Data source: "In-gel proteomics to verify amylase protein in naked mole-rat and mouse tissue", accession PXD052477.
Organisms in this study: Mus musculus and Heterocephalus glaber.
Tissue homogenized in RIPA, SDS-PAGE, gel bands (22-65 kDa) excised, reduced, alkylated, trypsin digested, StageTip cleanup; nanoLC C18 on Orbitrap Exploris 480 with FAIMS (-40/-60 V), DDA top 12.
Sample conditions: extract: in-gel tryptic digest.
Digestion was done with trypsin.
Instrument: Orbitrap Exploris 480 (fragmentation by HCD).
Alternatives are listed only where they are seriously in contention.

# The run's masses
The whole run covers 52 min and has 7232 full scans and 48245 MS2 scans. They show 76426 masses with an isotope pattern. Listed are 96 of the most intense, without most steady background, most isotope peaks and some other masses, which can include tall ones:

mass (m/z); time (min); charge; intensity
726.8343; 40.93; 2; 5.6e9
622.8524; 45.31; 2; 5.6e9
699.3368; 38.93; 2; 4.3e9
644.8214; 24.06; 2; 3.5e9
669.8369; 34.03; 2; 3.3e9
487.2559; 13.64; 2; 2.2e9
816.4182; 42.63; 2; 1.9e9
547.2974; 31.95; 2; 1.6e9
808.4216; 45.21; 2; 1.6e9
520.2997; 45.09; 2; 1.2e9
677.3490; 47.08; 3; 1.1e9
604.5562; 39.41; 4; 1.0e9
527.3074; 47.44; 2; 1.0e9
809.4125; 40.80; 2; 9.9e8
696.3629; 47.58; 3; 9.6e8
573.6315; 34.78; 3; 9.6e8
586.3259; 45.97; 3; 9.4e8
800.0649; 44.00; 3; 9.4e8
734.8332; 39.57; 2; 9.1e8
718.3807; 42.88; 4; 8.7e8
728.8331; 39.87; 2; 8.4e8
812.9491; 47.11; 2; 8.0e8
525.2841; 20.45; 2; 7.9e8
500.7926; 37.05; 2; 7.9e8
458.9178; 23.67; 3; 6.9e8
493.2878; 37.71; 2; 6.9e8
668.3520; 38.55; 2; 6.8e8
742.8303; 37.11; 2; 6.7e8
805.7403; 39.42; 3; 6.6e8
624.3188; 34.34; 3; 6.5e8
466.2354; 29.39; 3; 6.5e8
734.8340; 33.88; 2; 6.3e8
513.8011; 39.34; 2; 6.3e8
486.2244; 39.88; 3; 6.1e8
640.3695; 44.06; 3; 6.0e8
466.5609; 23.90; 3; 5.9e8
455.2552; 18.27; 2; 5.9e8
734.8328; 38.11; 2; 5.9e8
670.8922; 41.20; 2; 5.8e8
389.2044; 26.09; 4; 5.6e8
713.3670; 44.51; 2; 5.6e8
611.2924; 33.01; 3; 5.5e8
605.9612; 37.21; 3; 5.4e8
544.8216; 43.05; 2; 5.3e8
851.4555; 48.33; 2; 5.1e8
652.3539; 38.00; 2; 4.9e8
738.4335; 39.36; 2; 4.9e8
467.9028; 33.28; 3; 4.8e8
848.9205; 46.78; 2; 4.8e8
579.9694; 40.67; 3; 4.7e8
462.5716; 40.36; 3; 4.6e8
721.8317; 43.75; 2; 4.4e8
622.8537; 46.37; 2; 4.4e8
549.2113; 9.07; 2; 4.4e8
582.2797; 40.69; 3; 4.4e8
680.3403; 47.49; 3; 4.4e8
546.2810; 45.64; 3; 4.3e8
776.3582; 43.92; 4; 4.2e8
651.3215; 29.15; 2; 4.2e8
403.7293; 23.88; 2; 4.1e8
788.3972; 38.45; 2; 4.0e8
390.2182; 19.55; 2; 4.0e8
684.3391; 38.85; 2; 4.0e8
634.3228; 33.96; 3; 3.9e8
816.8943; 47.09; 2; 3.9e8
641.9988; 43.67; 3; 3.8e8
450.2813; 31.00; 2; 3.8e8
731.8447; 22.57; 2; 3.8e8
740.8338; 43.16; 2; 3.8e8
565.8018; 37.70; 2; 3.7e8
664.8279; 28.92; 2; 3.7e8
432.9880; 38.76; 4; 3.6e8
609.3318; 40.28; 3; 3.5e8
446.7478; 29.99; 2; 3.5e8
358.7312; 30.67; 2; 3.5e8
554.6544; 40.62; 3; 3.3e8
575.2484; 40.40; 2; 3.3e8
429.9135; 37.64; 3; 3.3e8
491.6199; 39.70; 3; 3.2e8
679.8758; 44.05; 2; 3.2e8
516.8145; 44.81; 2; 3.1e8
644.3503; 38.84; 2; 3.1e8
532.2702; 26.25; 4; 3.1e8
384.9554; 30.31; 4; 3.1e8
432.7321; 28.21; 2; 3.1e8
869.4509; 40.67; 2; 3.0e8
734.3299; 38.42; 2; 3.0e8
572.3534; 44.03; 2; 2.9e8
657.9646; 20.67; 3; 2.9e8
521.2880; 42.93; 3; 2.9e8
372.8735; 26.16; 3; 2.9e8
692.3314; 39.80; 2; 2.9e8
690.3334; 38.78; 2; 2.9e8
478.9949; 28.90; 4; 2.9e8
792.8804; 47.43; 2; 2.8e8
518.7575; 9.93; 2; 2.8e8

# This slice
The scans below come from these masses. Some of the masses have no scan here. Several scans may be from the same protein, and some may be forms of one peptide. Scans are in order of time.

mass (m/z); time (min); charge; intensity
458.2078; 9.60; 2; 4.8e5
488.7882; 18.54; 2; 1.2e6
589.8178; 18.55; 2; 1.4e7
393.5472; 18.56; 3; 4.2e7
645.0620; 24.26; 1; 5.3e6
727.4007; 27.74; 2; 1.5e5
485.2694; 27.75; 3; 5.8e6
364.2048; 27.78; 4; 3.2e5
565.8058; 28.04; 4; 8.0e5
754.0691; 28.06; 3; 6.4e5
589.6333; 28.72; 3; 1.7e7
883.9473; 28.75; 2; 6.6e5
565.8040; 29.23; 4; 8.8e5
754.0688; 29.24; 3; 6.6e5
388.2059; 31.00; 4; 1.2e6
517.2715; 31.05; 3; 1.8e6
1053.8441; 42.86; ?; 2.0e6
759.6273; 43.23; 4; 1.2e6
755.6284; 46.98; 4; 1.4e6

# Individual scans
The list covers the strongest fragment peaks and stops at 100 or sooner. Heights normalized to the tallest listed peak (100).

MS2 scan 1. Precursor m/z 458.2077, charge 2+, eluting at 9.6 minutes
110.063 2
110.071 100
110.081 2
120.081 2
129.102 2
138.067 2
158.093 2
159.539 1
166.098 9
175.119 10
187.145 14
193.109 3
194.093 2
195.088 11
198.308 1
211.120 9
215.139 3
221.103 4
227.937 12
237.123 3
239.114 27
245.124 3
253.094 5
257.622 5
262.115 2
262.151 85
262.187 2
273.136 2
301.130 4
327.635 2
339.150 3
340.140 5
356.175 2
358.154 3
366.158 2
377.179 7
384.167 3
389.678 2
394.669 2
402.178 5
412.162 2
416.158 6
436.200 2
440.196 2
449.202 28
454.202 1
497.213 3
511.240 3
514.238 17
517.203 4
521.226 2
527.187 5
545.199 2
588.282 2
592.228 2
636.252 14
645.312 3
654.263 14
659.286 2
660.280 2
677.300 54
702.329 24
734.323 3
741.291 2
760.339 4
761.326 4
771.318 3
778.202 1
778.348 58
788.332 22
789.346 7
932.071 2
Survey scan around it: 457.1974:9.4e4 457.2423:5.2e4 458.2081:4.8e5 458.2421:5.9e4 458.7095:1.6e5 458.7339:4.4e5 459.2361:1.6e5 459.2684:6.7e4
Ranking: {"HTYHDSR": "99%"}
Protein: Septin (Sept6, A0AAX6QDF8, Heterocephalus glaber)
Annotated peaks: 175.12 = y1 +R; 262.15 = y2 +S; 377.18 = y3 +D; 514.24 = y4 +H; 257.62 = y4++; 677.30 = y5 +Y; 339.15 = y5++; 778.35 = y6 +T; 389.68 = y6++; 239.11 = b2 +HT; 402.18 = b3 +Y; 654.26 = b5 +HD; 327.64 = b5++; 741.29 = b6 +S; 158.09 = y1-NH3; 245.12 = y2-NH3; 497.21 = y4-NH3; 659.29 = y5-H2O; 660.28 = y5-NH3; 760.34 = y6-H2O; 761.33 = y6-NH3; 221.10 = b2-H2O; 384.17 = b3-H2O; 521.23 = b4-H2O; 636.25 = b5-H2O; 211.12 = a2; 449.20 = parent-H2O++; 253.09 = int HD; 273.14 = int YH-CO; 301.13 = int YH; 416.16 = int YHD; 517.20 = int TYHD; 110.07 = H immonium

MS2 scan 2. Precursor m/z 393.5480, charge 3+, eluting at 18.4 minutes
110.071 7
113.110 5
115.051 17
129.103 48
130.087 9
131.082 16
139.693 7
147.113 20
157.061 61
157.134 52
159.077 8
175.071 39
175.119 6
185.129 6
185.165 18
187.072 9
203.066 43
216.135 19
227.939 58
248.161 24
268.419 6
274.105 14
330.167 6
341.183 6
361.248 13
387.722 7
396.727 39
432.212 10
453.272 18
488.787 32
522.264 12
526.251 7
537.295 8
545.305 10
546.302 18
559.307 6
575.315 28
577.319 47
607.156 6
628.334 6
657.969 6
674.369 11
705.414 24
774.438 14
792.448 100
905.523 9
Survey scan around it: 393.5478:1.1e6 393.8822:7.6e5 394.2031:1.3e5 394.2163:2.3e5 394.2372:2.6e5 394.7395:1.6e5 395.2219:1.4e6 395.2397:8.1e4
Ranking: {"SDAISKSELTK": "99%"}
Protein: Septin (Sept6, A0AAX6QDF8, Heterocephalus glaber)
Annotated peaks: 147.11 = y1 +K; 248.16 = y2 +T; 361.25 = y3 +L; 577.32 = y5 +SE; 705.41 = y6 +K; 792.45 = y7 +S; 396.73 = y7++; 905.52 = y8 +I; 453.27 = y8++; 488.79 = y9++ +A; 546.30 = y10++ +D; 203.07 = b2 +SD; 274.11 = b3 +A; 129.10 = y1-H2O; 130.09 = y1-NH3; 559.31 = y5-H2O; 774.44 = y7-H2O; 387.72 = y7-H2O++; 537.30 = y10-H2O++; 175.07 = a2; 157.13 = int AI-CO; 159.08 = int DA-CO; 185.13 = int AI; 187.07 = int DA; 216.14 = int SK; 330.17 = int SEL; 432.21 = int SKSE

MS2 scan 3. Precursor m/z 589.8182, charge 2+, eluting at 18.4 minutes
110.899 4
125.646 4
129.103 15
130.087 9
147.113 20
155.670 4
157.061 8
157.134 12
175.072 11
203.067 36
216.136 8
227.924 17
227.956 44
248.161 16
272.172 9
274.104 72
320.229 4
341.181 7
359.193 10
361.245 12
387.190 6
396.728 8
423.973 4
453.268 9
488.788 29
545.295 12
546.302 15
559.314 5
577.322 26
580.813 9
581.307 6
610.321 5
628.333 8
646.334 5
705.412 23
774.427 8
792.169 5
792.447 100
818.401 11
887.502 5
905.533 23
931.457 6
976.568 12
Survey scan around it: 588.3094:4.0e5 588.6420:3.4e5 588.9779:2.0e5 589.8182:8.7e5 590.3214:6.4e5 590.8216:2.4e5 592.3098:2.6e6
Same neutral mass as scan 2, in a different charge state and at about the same time. Recurring here: scan 2's y5, y6, y7, y7++, y8, y8++, y9++ and y10++.
Ranking: {"SDAISKSELTK": "99%"}
Protein: Septin (Sept6, A0AAX6QDF8, Heterocephalus glaber)
Annotated peaks: 147.11 = y1 +K; 248.16 = y2 +T; 361.25 = y3 +L; 577.32 = y5 +SE; 705.41 = y6 +K; 792.45 = y7 +S; 396.73 = y7++; 905.53 = y8 +I; 453.27 = y8++; 976.57 = y9 +A; 488.79 = y9++; 546.30 = y10++ +D; 203.07 = b2 +SD; 274.10 = b3 +A; 387.19 = b4 +I; 129.10 = y1-H2O; 130.09 = y1-NH3; 559.31 = y5-H2O; 175.07 = a2; 359.19 = a4; 580.81 = parent-H2O++; 581.31 = parent-NH3++; 216.14 = int SK

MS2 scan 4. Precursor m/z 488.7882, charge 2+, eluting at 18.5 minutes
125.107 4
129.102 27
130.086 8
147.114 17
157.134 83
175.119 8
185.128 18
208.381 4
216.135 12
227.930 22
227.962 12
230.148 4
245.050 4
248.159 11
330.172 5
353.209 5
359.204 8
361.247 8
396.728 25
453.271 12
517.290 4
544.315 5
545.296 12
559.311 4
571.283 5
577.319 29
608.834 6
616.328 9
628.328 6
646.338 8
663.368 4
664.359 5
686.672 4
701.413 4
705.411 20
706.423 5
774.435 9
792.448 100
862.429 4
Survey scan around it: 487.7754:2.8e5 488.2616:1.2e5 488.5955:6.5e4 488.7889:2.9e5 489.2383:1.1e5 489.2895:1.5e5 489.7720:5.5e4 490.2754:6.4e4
Against scan 3, this peptide measures about 202.06 Da lighter. The two peak together, so the shorter may have broken off the longer in the ion source. The peaks in common include that scan's y1, y2, y3, y5, y6, y7, y7++ and y8++. Shifted by that mass: scan 3's b4 to 185.13 (b2 here).
Ranking: {"AISKSELTK": "99%"}
Protein: Septin (Sept6, A0AAX6QDF8, Heterocephalus glaber)
Annotated peaks: 147.11 = y1 +K; 248.16 = y2 +T; 361.25 = y3 +L; 577.32 = y5 +SE; 705.41 = y6 +K; 353.21 = y6++; 792.45 = y7 +S; 396.73 = y7++; 453.27 = y8++ +I; 185.13 = b2 +AI; 616.33 = b6; 129.10 = y1-H2O; 130.09 = y1-NH3; 230.15 = y2-H2O; 559.31 = y5-H2O; 774.44 = y7-H2O; 157.13 = a2; 216.14 = int SK

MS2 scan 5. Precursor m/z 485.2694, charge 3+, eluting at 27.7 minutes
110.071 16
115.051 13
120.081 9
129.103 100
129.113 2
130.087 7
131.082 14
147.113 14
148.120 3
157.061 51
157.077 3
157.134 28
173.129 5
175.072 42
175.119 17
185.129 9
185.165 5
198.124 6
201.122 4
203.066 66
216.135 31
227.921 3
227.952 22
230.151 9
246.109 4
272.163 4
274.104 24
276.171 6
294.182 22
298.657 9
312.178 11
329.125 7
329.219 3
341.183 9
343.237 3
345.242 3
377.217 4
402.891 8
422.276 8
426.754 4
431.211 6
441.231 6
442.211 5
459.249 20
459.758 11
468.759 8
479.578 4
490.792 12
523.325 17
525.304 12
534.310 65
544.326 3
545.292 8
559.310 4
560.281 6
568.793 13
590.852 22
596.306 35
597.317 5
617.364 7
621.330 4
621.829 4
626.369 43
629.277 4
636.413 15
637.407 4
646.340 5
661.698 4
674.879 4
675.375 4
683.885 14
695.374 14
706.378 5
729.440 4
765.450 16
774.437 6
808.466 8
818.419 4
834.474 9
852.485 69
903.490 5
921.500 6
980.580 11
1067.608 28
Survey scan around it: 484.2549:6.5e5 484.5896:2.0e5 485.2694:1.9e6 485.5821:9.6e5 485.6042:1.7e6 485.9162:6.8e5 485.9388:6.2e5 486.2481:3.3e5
Against scan 2, the neutral mass is about 275.16 Da heavier. Shared peaks include that scan's b2, b3 and y1. Moved by the same mass: that scan's y2 to 523.33 (y4 here), y3 to 636.41 (y5 here), y5 to 852.49 (y7 here), y6 to 980.58 (y8 here), y7 to 1067.61 (y9 here).
Ranking: {"SDAISKSELTKFK": "99%"}
Protein: Septin (Sept6, A0AAX6QDF8, Heterocephalus glaber)
Annotated peaks: 147.11 = y1 +K; 294.18 = y2 +F; 422.28 = y3 +K; 523.33 = y4 +T; 636.41 = y5 +L; 765.45 = y6 +E; 852.49 = y7 +S; 980.58 = y8 +K; 490.79 = y8++; 1067.61 = y9 +S; 534.31 = y9++; 590.85 = y10++ +I; 626.37 = y11++ +A; 683.89 = y12++ +D; 203.07 = b2 +SD; 274.10 = b3 +A; 129.10 = y1-H2O; 130.09 = y1-NH3; 276.17 = y2-H2O; 834.47 = y7-H2O; 525.30 = y9-H2O++; 617.36 = y11-H2O++; 674.88 = y12-H2O++; 675.38 = y12-NH3++; 175.07 = a2; 246.11 = a3; 157.13 = int AI-CO; 173.13 = int IS-CO; 185.13 = int AI; 198.12 = int SK-H2O; 201.12 = int IS; 216.14 = int SK; 230.15 = int TK; 272.16 = int AIS; 329.22 = int ISK; 343.24 = int LTK; 377.22 = int TKF; 431.21 = int SELT; 120.08 = F immonium

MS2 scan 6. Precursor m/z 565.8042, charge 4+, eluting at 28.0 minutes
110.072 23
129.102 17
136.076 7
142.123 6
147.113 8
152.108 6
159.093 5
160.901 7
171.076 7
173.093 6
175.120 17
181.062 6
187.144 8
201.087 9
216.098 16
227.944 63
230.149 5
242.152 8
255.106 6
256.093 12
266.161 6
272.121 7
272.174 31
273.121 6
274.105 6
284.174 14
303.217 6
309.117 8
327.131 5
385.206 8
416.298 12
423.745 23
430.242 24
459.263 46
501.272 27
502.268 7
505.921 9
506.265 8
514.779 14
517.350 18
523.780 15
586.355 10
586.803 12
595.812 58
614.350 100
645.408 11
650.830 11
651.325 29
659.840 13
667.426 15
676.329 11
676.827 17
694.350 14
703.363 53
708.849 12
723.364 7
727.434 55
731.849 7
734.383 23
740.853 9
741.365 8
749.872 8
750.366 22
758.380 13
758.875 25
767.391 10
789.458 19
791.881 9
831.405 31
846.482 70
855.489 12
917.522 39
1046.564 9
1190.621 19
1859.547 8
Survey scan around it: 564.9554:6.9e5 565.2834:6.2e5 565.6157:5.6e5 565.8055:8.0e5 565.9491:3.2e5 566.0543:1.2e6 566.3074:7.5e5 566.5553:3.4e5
Ranking: {"KTAAELLQSQGSQ(+0.98)AGGSQTLKR": "99%"}
Protein: Septin (Sept6, A0AAX6QDF8, Heterocephalus glaber)
Annotated peaks: 175.12 = y1 +R; 303.22 = y2 +K; 152.11 = y2++; 416.30 = y3 +L; 517.35 = y4 +T; 645.41 = y5 +Q; 789.46 = y7 +GS; 846.48 = y8 +G; 423.75 = y8++; 917.52 = y9 +A; 459.26 = y9++; 1046.56 = y10 +Q(+0.98); 523.78 = y10++; 1190.62 = y12 +GS; 595.81 = y12++; 659.84 = y13++ +Q; 703.36 = y14++ +S; 767.39 = y15++ +Q; 230.15 = b2 +KT; 501.27 = b5 +AAE; 614.35 = b6 +L; 727.43 = b7 +L; 855.49 = b8 +Q; 514.78 = y10-H2O++; 586.80 = y12-H2O++; 650.83 = y13-H2O++; 651.33 = y13-NH3++; 694.35 = y14-H2O++; 758.38 = y15-H2O++; 758.88 = y15-NH3++; 586.36 = a6; 173.09 = int TA; 201.09 = int AE; 216.10 = int QS; 242.15 = int LQ; 256.09 = int GSQ(+0.98)-H2O; 273.12 = int SQG; 274.11 = int GSQ(+0.98)

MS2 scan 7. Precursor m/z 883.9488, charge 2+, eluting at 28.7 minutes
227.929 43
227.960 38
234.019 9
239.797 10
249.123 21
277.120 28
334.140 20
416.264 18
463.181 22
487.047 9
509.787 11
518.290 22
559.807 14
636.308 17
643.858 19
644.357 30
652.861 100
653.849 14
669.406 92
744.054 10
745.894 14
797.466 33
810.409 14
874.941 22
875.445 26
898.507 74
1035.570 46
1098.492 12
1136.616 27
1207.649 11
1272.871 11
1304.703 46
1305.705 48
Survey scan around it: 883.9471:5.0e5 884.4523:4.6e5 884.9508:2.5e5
Ranking: {"FEGEPATHTQPGVQLR": "99%"}
Protein: Septin (Sept6, A0AAX6QDF8, Heterocephalus glaber)
Annotated peaks: 416.26 = y3 +QLR; 669.41 = y6 +PGV; 797.47 = y7 +Q; 898.51 = y8 +T; 1035.57 = y9 +H; 518.29 = y9++; 1136.62 = y10 +T; 1207.65 = y11 +A; 1304.70 = y12 +P; 652.86 = y12++; 745.89 = y14++ +GE; 810.41 = y15++ +E; 277.12 = b2 +FE; 334.14 = b3 +G; 463.18 = b4 +E; 1098.49 = b10; 559.81 = y10-H2O++; 643.86 = y12-H2O++; 249.12 = a2; 874.94 = parent-H2O++; 875.45 = parent-NH3++; 636.31 = int PATHTQ; 644.36 = y12-H2O++ 13C; 1305.71 = y12 13C

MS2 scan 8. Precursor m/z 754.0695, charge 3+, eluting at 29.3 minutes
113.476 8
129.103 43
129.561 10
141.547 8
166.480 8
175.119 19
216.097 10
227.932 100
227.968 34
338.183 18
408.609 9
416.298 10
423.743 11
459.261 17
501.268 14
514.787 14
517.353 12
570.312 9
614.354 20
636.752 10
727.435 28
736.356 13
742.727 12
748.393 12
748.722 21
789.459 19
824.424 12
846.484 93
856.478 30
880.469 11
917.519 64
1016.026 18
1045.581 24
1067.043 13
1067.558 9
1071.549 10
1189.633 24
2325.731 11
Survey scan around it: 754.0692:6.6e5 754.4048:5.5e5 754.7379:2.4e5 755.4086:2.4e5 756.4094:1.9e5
The same neutral mass as scan 6, at another charge. A modification may sit on another residue here, which would move the fragments between the two sites. The peaks in common include that scan's y1, y3, y4, y7, y8, y8++, y9 and y9++.
Ranking: {"KTAAELLQ(+0.98)SQGSQAGGSQTLKR": "90%", "KTAAELLQSQ(+0.98)GSQAGGSQTLKR": "5%"}
The doubt is over which residue is modified.
Protein: Septin (Sept6, A0AAX6QDF8, Heterocephalus glaber)
Annotated peaks, taking the likeliest candidate: 175.12 = y1 +R; 416.30 = y3 +LK; 517.35 = y4 +T; 789.46 = y7 +GSQ; 846.48 = y8 +G; 423.74 = y8++; 917.52 = y9 +A; 459.26 = y9++; 1045.58 = y10 +Q; 1189.63 = y12 +GS; 880.47 = y17++; 1016.03 = y20++ +AAE; 501.27 = b5; 614.35 = b6 +L; 727.44 = b7 +L; 856.48 = b8 +Q(+0.98); 748.39 = parent-NH3+++; 216.10 = int SQ; 748.72 = parent-NH3+++ 13C

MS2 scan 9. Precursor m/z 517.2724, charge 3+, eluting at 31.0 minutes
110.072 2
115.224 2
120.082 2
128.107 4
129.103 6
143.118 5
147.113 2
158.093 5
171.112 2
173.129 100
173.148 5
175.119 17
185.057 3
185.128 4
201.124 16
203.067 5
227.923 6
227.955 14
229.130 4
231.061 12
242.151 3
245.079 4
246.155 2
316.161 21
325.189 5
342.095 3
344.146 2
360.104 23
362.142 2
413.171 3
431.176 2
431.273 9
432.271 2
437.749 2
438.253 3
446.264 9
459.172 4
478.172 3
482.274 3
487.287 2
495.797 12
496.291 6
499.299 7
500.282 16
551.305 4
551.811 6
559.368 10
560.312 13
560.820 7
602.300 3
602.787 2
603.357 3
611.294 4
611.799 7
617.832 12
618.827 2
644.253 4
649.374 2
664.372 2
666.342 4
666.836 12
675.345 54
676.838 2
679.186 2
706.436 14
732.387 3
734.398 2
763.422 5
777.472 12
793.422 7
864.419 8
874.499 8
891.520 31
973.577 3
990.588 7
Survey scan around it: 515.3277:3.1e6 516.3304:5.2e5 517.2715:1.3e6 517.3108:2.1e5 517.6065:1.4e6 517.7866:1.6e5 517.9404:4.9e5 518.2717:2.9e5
Ranking: {"SLDDEVNAFKQRK": "99%"}
Protein: Septin (Sept6, A0AAX6QDF8, Heterocephalus glaber)
Annotated peaks: 147.11 = y1 +K; 431.27 = y3 +QR; 559.37 = y4 +K; 706.44 = y5 +F; 777.47 = y6 +A; 891.52 = y7 +N; 446.26 = y7++; 990.59 = y8 +V; 495.80 = y8++; 617.83 = y10++ +DE; 675.35 = y11++ +D; 201.12 = b2 +SL; 431.18 = b4 +DD; 129.10 = y1-H2O; 874.50 = y7-NH3; 437.75 = y7-NH3++; 487.29 = y8-NH3++; 551.81 = y9-NH3++; 666.34 = y11-H2O++; 666.84 = y11-NH3++; 413.17 = b4-H2O; 173.13 = a2; 203.07 = int DD-CO; 231.06 = int DD; 245.08 = int DE; 342.10 = int DDE-H2O; 344.15 = int LDD; 360.10 = int DDE; 459.17 = int DDEV; 120.08 = F immonium; 438.25 = y7-NH3++ 13C

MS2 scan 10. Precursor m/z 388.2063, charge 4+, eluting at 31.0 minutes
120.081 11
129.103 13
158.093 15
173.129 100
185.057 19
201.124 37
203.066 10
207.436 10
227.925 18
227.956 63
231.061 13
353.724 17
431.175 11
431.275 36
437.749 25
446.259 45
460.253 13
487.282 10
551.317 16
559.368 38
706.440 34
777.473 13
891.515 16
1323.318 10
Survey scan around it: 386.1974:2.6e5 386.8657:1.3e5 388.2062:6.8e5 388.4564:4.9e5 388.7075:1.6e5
Same neutral mass as scan 9, in a different charge state and at about the same time. The peaks in common include that scan's b2, b4, y3, y4, y5, y6, y7 and y7++.
Ranking: {"SLDDEVNAFKQRK": "99%"}
Protein: Septin (Sept6, A0AAX6QDF8, Heterocephalus glaber)
Annotated peaks: 431.28 = y3 +QRK; 559.37 = y4 +K; 706.44 = y5 +F; 353.72 = y5++; 777.47 = y6 +A; 891.52 = y7 +N; 446.26 = y7++; 201.12 = b2 +SL; 431.18 = b4 +DD; 129.10 = y1-H2O; 437.75 = y7-NH3++; 487.28 = y8-NH3++; 551.32 = y9-H2O++; 173.13 = a2; 203.07 = int DD-CO; 231.06 = int DD; 120.08 = F immonium

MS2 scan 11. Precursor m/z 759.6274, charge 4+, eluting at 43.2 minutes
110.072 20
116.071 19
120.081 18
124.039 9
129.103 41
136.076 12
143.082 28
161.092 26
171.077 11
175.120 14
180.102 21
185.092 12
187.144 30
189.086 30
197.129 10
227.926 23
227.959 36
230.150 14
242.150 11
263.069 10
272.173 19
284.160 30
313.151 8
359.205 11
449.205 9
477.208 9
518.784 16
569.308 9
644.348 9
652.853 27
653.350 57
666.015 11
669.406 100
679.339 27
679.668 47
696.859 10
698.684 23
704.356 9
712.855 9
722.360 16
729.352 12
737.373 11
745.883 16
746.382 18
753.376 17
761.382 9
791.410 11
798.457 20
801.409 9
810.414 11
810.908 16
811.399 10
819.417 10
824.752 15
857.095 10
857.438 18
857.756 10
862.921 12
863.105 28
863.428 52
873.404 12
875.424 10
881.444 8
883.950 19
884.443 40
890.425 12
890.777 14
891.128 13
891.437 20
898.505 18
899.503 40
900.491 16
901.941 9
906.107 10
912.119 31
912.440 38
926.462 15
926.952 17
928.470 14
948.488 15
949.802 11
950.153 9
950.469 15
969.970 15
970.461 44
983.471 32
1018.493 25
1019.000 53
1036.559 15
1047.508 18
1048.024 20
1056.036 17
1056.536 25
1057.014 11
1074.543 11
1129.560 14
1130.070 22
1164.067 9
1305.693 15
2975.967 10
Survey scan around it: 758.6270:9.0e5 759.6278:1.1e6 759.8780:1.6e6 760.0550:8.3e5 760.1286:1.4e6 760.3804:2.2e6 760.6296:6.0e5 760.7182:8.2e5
Ranking: {"STLM(+15.99)DTLFNTKFEGEPATHTQ(+0.98)PGVQLR": "98%"}
Protein: Septin (Sept6, A0AAX6QDF8, Heterocephalus glaber)
Annotated peaks: 175.12 = y1 +R; 669.41 = y6; 798.46 = y7 +Q(+0.98); 899.50 = y8 +T; 1036.56 = y9 +H; 518.78 = y9++; 569.31 = y10++ +T; 1305.69 = y12 +PA; 653.35 = y12++; 746.38 = y14++ +GE; 810.91 = y15++ +E; 884.44 = y16++ +F; 948.49 = y17++ +K; 1056.04 = y19++ +NT; 704.36 = y19+++; 1129.56 = y20++ +F; 753.38 = y20+++; 824.75 = y22+++ +TL; 863.11 = y23+++ +D; 912.12 = y24+++ +M(+15.99); 949.80 = y25+++ +L; 983.47 = y26+++ +T; 189.09 = b2 +ST; 449.21 = b4 +LM(+15.99); 644.35 = y12-H2O++; 737.37 = y14-H2O++; 875.42 = y16-H2O++; 1047.51 = y19-NH3++; 171.08 = b2-H2O; 284.16 = b3-H2O; 161.09 = a2; 110.07 = H immonium; 120.08 = F immonium; 1056.54 = y19++ 13C; 1130.07 = y20++ 13C

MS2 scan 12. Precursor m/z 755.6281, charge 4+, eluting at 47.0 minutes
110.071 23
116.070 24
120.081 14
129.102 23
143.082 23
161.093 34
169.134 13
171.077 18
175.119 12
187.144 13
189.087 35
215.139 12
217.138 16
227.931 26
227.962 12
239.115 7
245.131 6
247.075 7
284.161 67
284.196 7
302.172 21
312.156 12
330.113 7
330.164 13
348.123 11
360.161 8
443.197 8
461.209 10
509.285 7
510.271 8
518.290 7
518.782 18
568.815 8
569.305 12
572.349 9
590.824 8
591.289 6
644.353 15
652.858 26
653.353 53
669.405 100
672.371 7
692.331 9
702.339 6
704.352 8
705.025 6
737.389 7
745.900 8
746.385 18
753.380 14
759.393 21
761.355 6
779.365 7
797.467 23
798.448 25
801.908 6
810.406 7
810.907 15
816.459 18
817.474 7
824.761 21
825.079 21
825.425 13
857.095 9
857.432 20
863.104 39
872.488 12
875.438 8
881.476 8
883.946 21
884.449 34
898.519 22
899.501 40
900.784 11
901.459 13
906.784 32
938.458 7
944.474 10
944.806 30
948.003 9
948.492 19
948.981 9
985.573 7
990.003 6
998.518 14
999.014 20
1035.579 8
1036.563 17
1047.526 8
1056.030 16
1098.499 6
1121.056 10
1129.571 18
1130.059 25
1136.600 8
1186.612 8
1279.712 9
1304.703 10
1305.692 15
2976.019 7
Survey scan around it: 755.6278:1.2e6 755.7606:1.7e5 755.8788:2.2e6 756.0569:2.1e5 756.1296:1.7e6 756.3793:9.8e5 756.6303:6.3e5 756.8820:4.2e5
Relative to scan 11, the neutral mass is about 16.00 Da lighter. Recurring here: scan 11's y16++, y17++, y19++, y19+++, y20++, y20+++, y22+++ and y23+++. Shifted by that mass, divided by the ion's charge: that scan's y24+++ to 906.78, y25+++ to 944.47.
Ranking: {"STLMDTLFNTKFEGEPATHTQ(+0.98)PGVQLR": "80%", "STLMDTLFN(+0.98)TKFEGEPATHTQPGVQLR": "10%"}
The doubt is over which residue is modified.
Protein: Septin (Sept6, A0AAX6QDF8, Heterocephalus glaber)
Annotated peaks, taking the likeliest candidate: 175.12 = y1 +R; 572.35 = y5; 669.41 = y6 +P; 798.45 = y7 +Q(+0.98); 899.50 = y8 +T; 1036.56 = y9 +H; 518.78 = y9++; 569.31 = y10++ +T; 1305.69 = y12 +PA; 653.35 = y12++; 746.39 = y14++ +GE; 810.91 = y15++ +E; 884.45 = y16++ +F; 948.49 = y17++ +K; 999.01 = y18++ +T; 1056.03 = y19++ +N; 704.35 = y19+++; 1129.57 = y20++ +F; 753.38 = y20+++; 824.76 = y22+++ +TL; 863.10 = y23+++ +D; 906.78 = y24+++ +M; 944.47 = y25+++ +L; 189.09 = b2 +ST; 302.17 = b3 +L; 881.48 = y8-H2O; 510.27 = y9-NH3++; 644.35 = y12-H2O++; 737.39 = y14-H2O++; 801.91 = y15-H2O++; 875.44 = y16-H2O++; 990.00 = y18-H2O++; 1047.53 = y19-NH3++; 1121.06 = y20-NH3++; 171.08 = b2-H2O; 284.16 = b3-H2O; 161.09 = a2; 187.14 = int TL-CO; 215.14 = int TL; 217.14 = int LM-CO; 239.12 = int TH; 245.13 = int LM; 247.08 = int MD; 312.16 = int DTL-H2O; 330.11 = int MDT-H2O; 330.16 = int DTL; 348.12 = int MDT; 360.16 = int LMD; 461.21 = int TLMD; 110.07 = H immonium; 120.08 = F immonium; 944.81 = y25+++ 13C

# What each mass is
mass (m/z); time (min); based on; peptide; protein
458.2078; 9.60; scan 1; HTYHDSR; Sept6
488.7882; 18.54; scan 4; AISKSELTK; Sept6
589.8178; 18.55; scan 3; SDAISKSELTK; Sept6
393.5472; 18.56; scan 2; SDAISKSELTK; Sept6
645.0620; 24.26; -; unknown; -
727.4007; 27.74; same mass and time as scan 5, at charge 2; SDAISKSELTKFK; Sept6
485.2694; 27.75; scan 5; SDAISKSELTKFK; Sept6
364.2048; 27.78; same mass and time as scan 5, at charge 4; SDAISKSELTKFK; Sept6
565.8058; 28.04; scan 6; KTAAELLQSQGSQ(+0.98)AGGSQTLKR; Sept6
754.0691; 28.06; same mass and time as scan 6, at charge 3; KTAAELLQSQGSQ(+0.98)AGGSQTLKR; Sept6
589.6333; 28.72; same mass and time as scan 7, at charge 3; FEGEPATHTQPGVQLR; Sept6
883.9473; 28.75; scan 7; FEGEPATHTQPGVQLR; Sept6
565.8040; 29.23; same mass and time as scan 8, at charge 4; KTAAELLQ(+0.98)SQGSQAGGSQTLKR (site uncertain); Sept6
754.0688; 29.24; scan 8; KTAAELLQ(+0.98)SQGSQAGGSQTLKR (site uncertain); Sept6
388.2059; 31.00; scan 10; SLDDEVNAFKQRK; Sept6
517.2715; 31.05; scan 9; SLDDEVNAFKQRK; Sept6
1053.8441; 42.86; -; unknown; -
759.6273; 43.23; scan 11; STLM(+15.99)DTLFNTKFEGEPATHTQ(+0.98)PGVQLR; Sept6
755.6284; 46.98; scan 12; STLMDTLFNTKFEGEPATHTQ(+0.98)PGVQLR (site uncertain); Sept6

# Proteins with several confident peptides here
- Scans 1, 2, 3, 4, 5, 6, 7, 8, 9, 10, 11 and 12: 8 peptides of Septin (Sept6, A0AAX6QDF8, Heterocephalus glaber). These scans cover residues 56-82, 141-147, 186-198 and 388-421 of its 434 residues.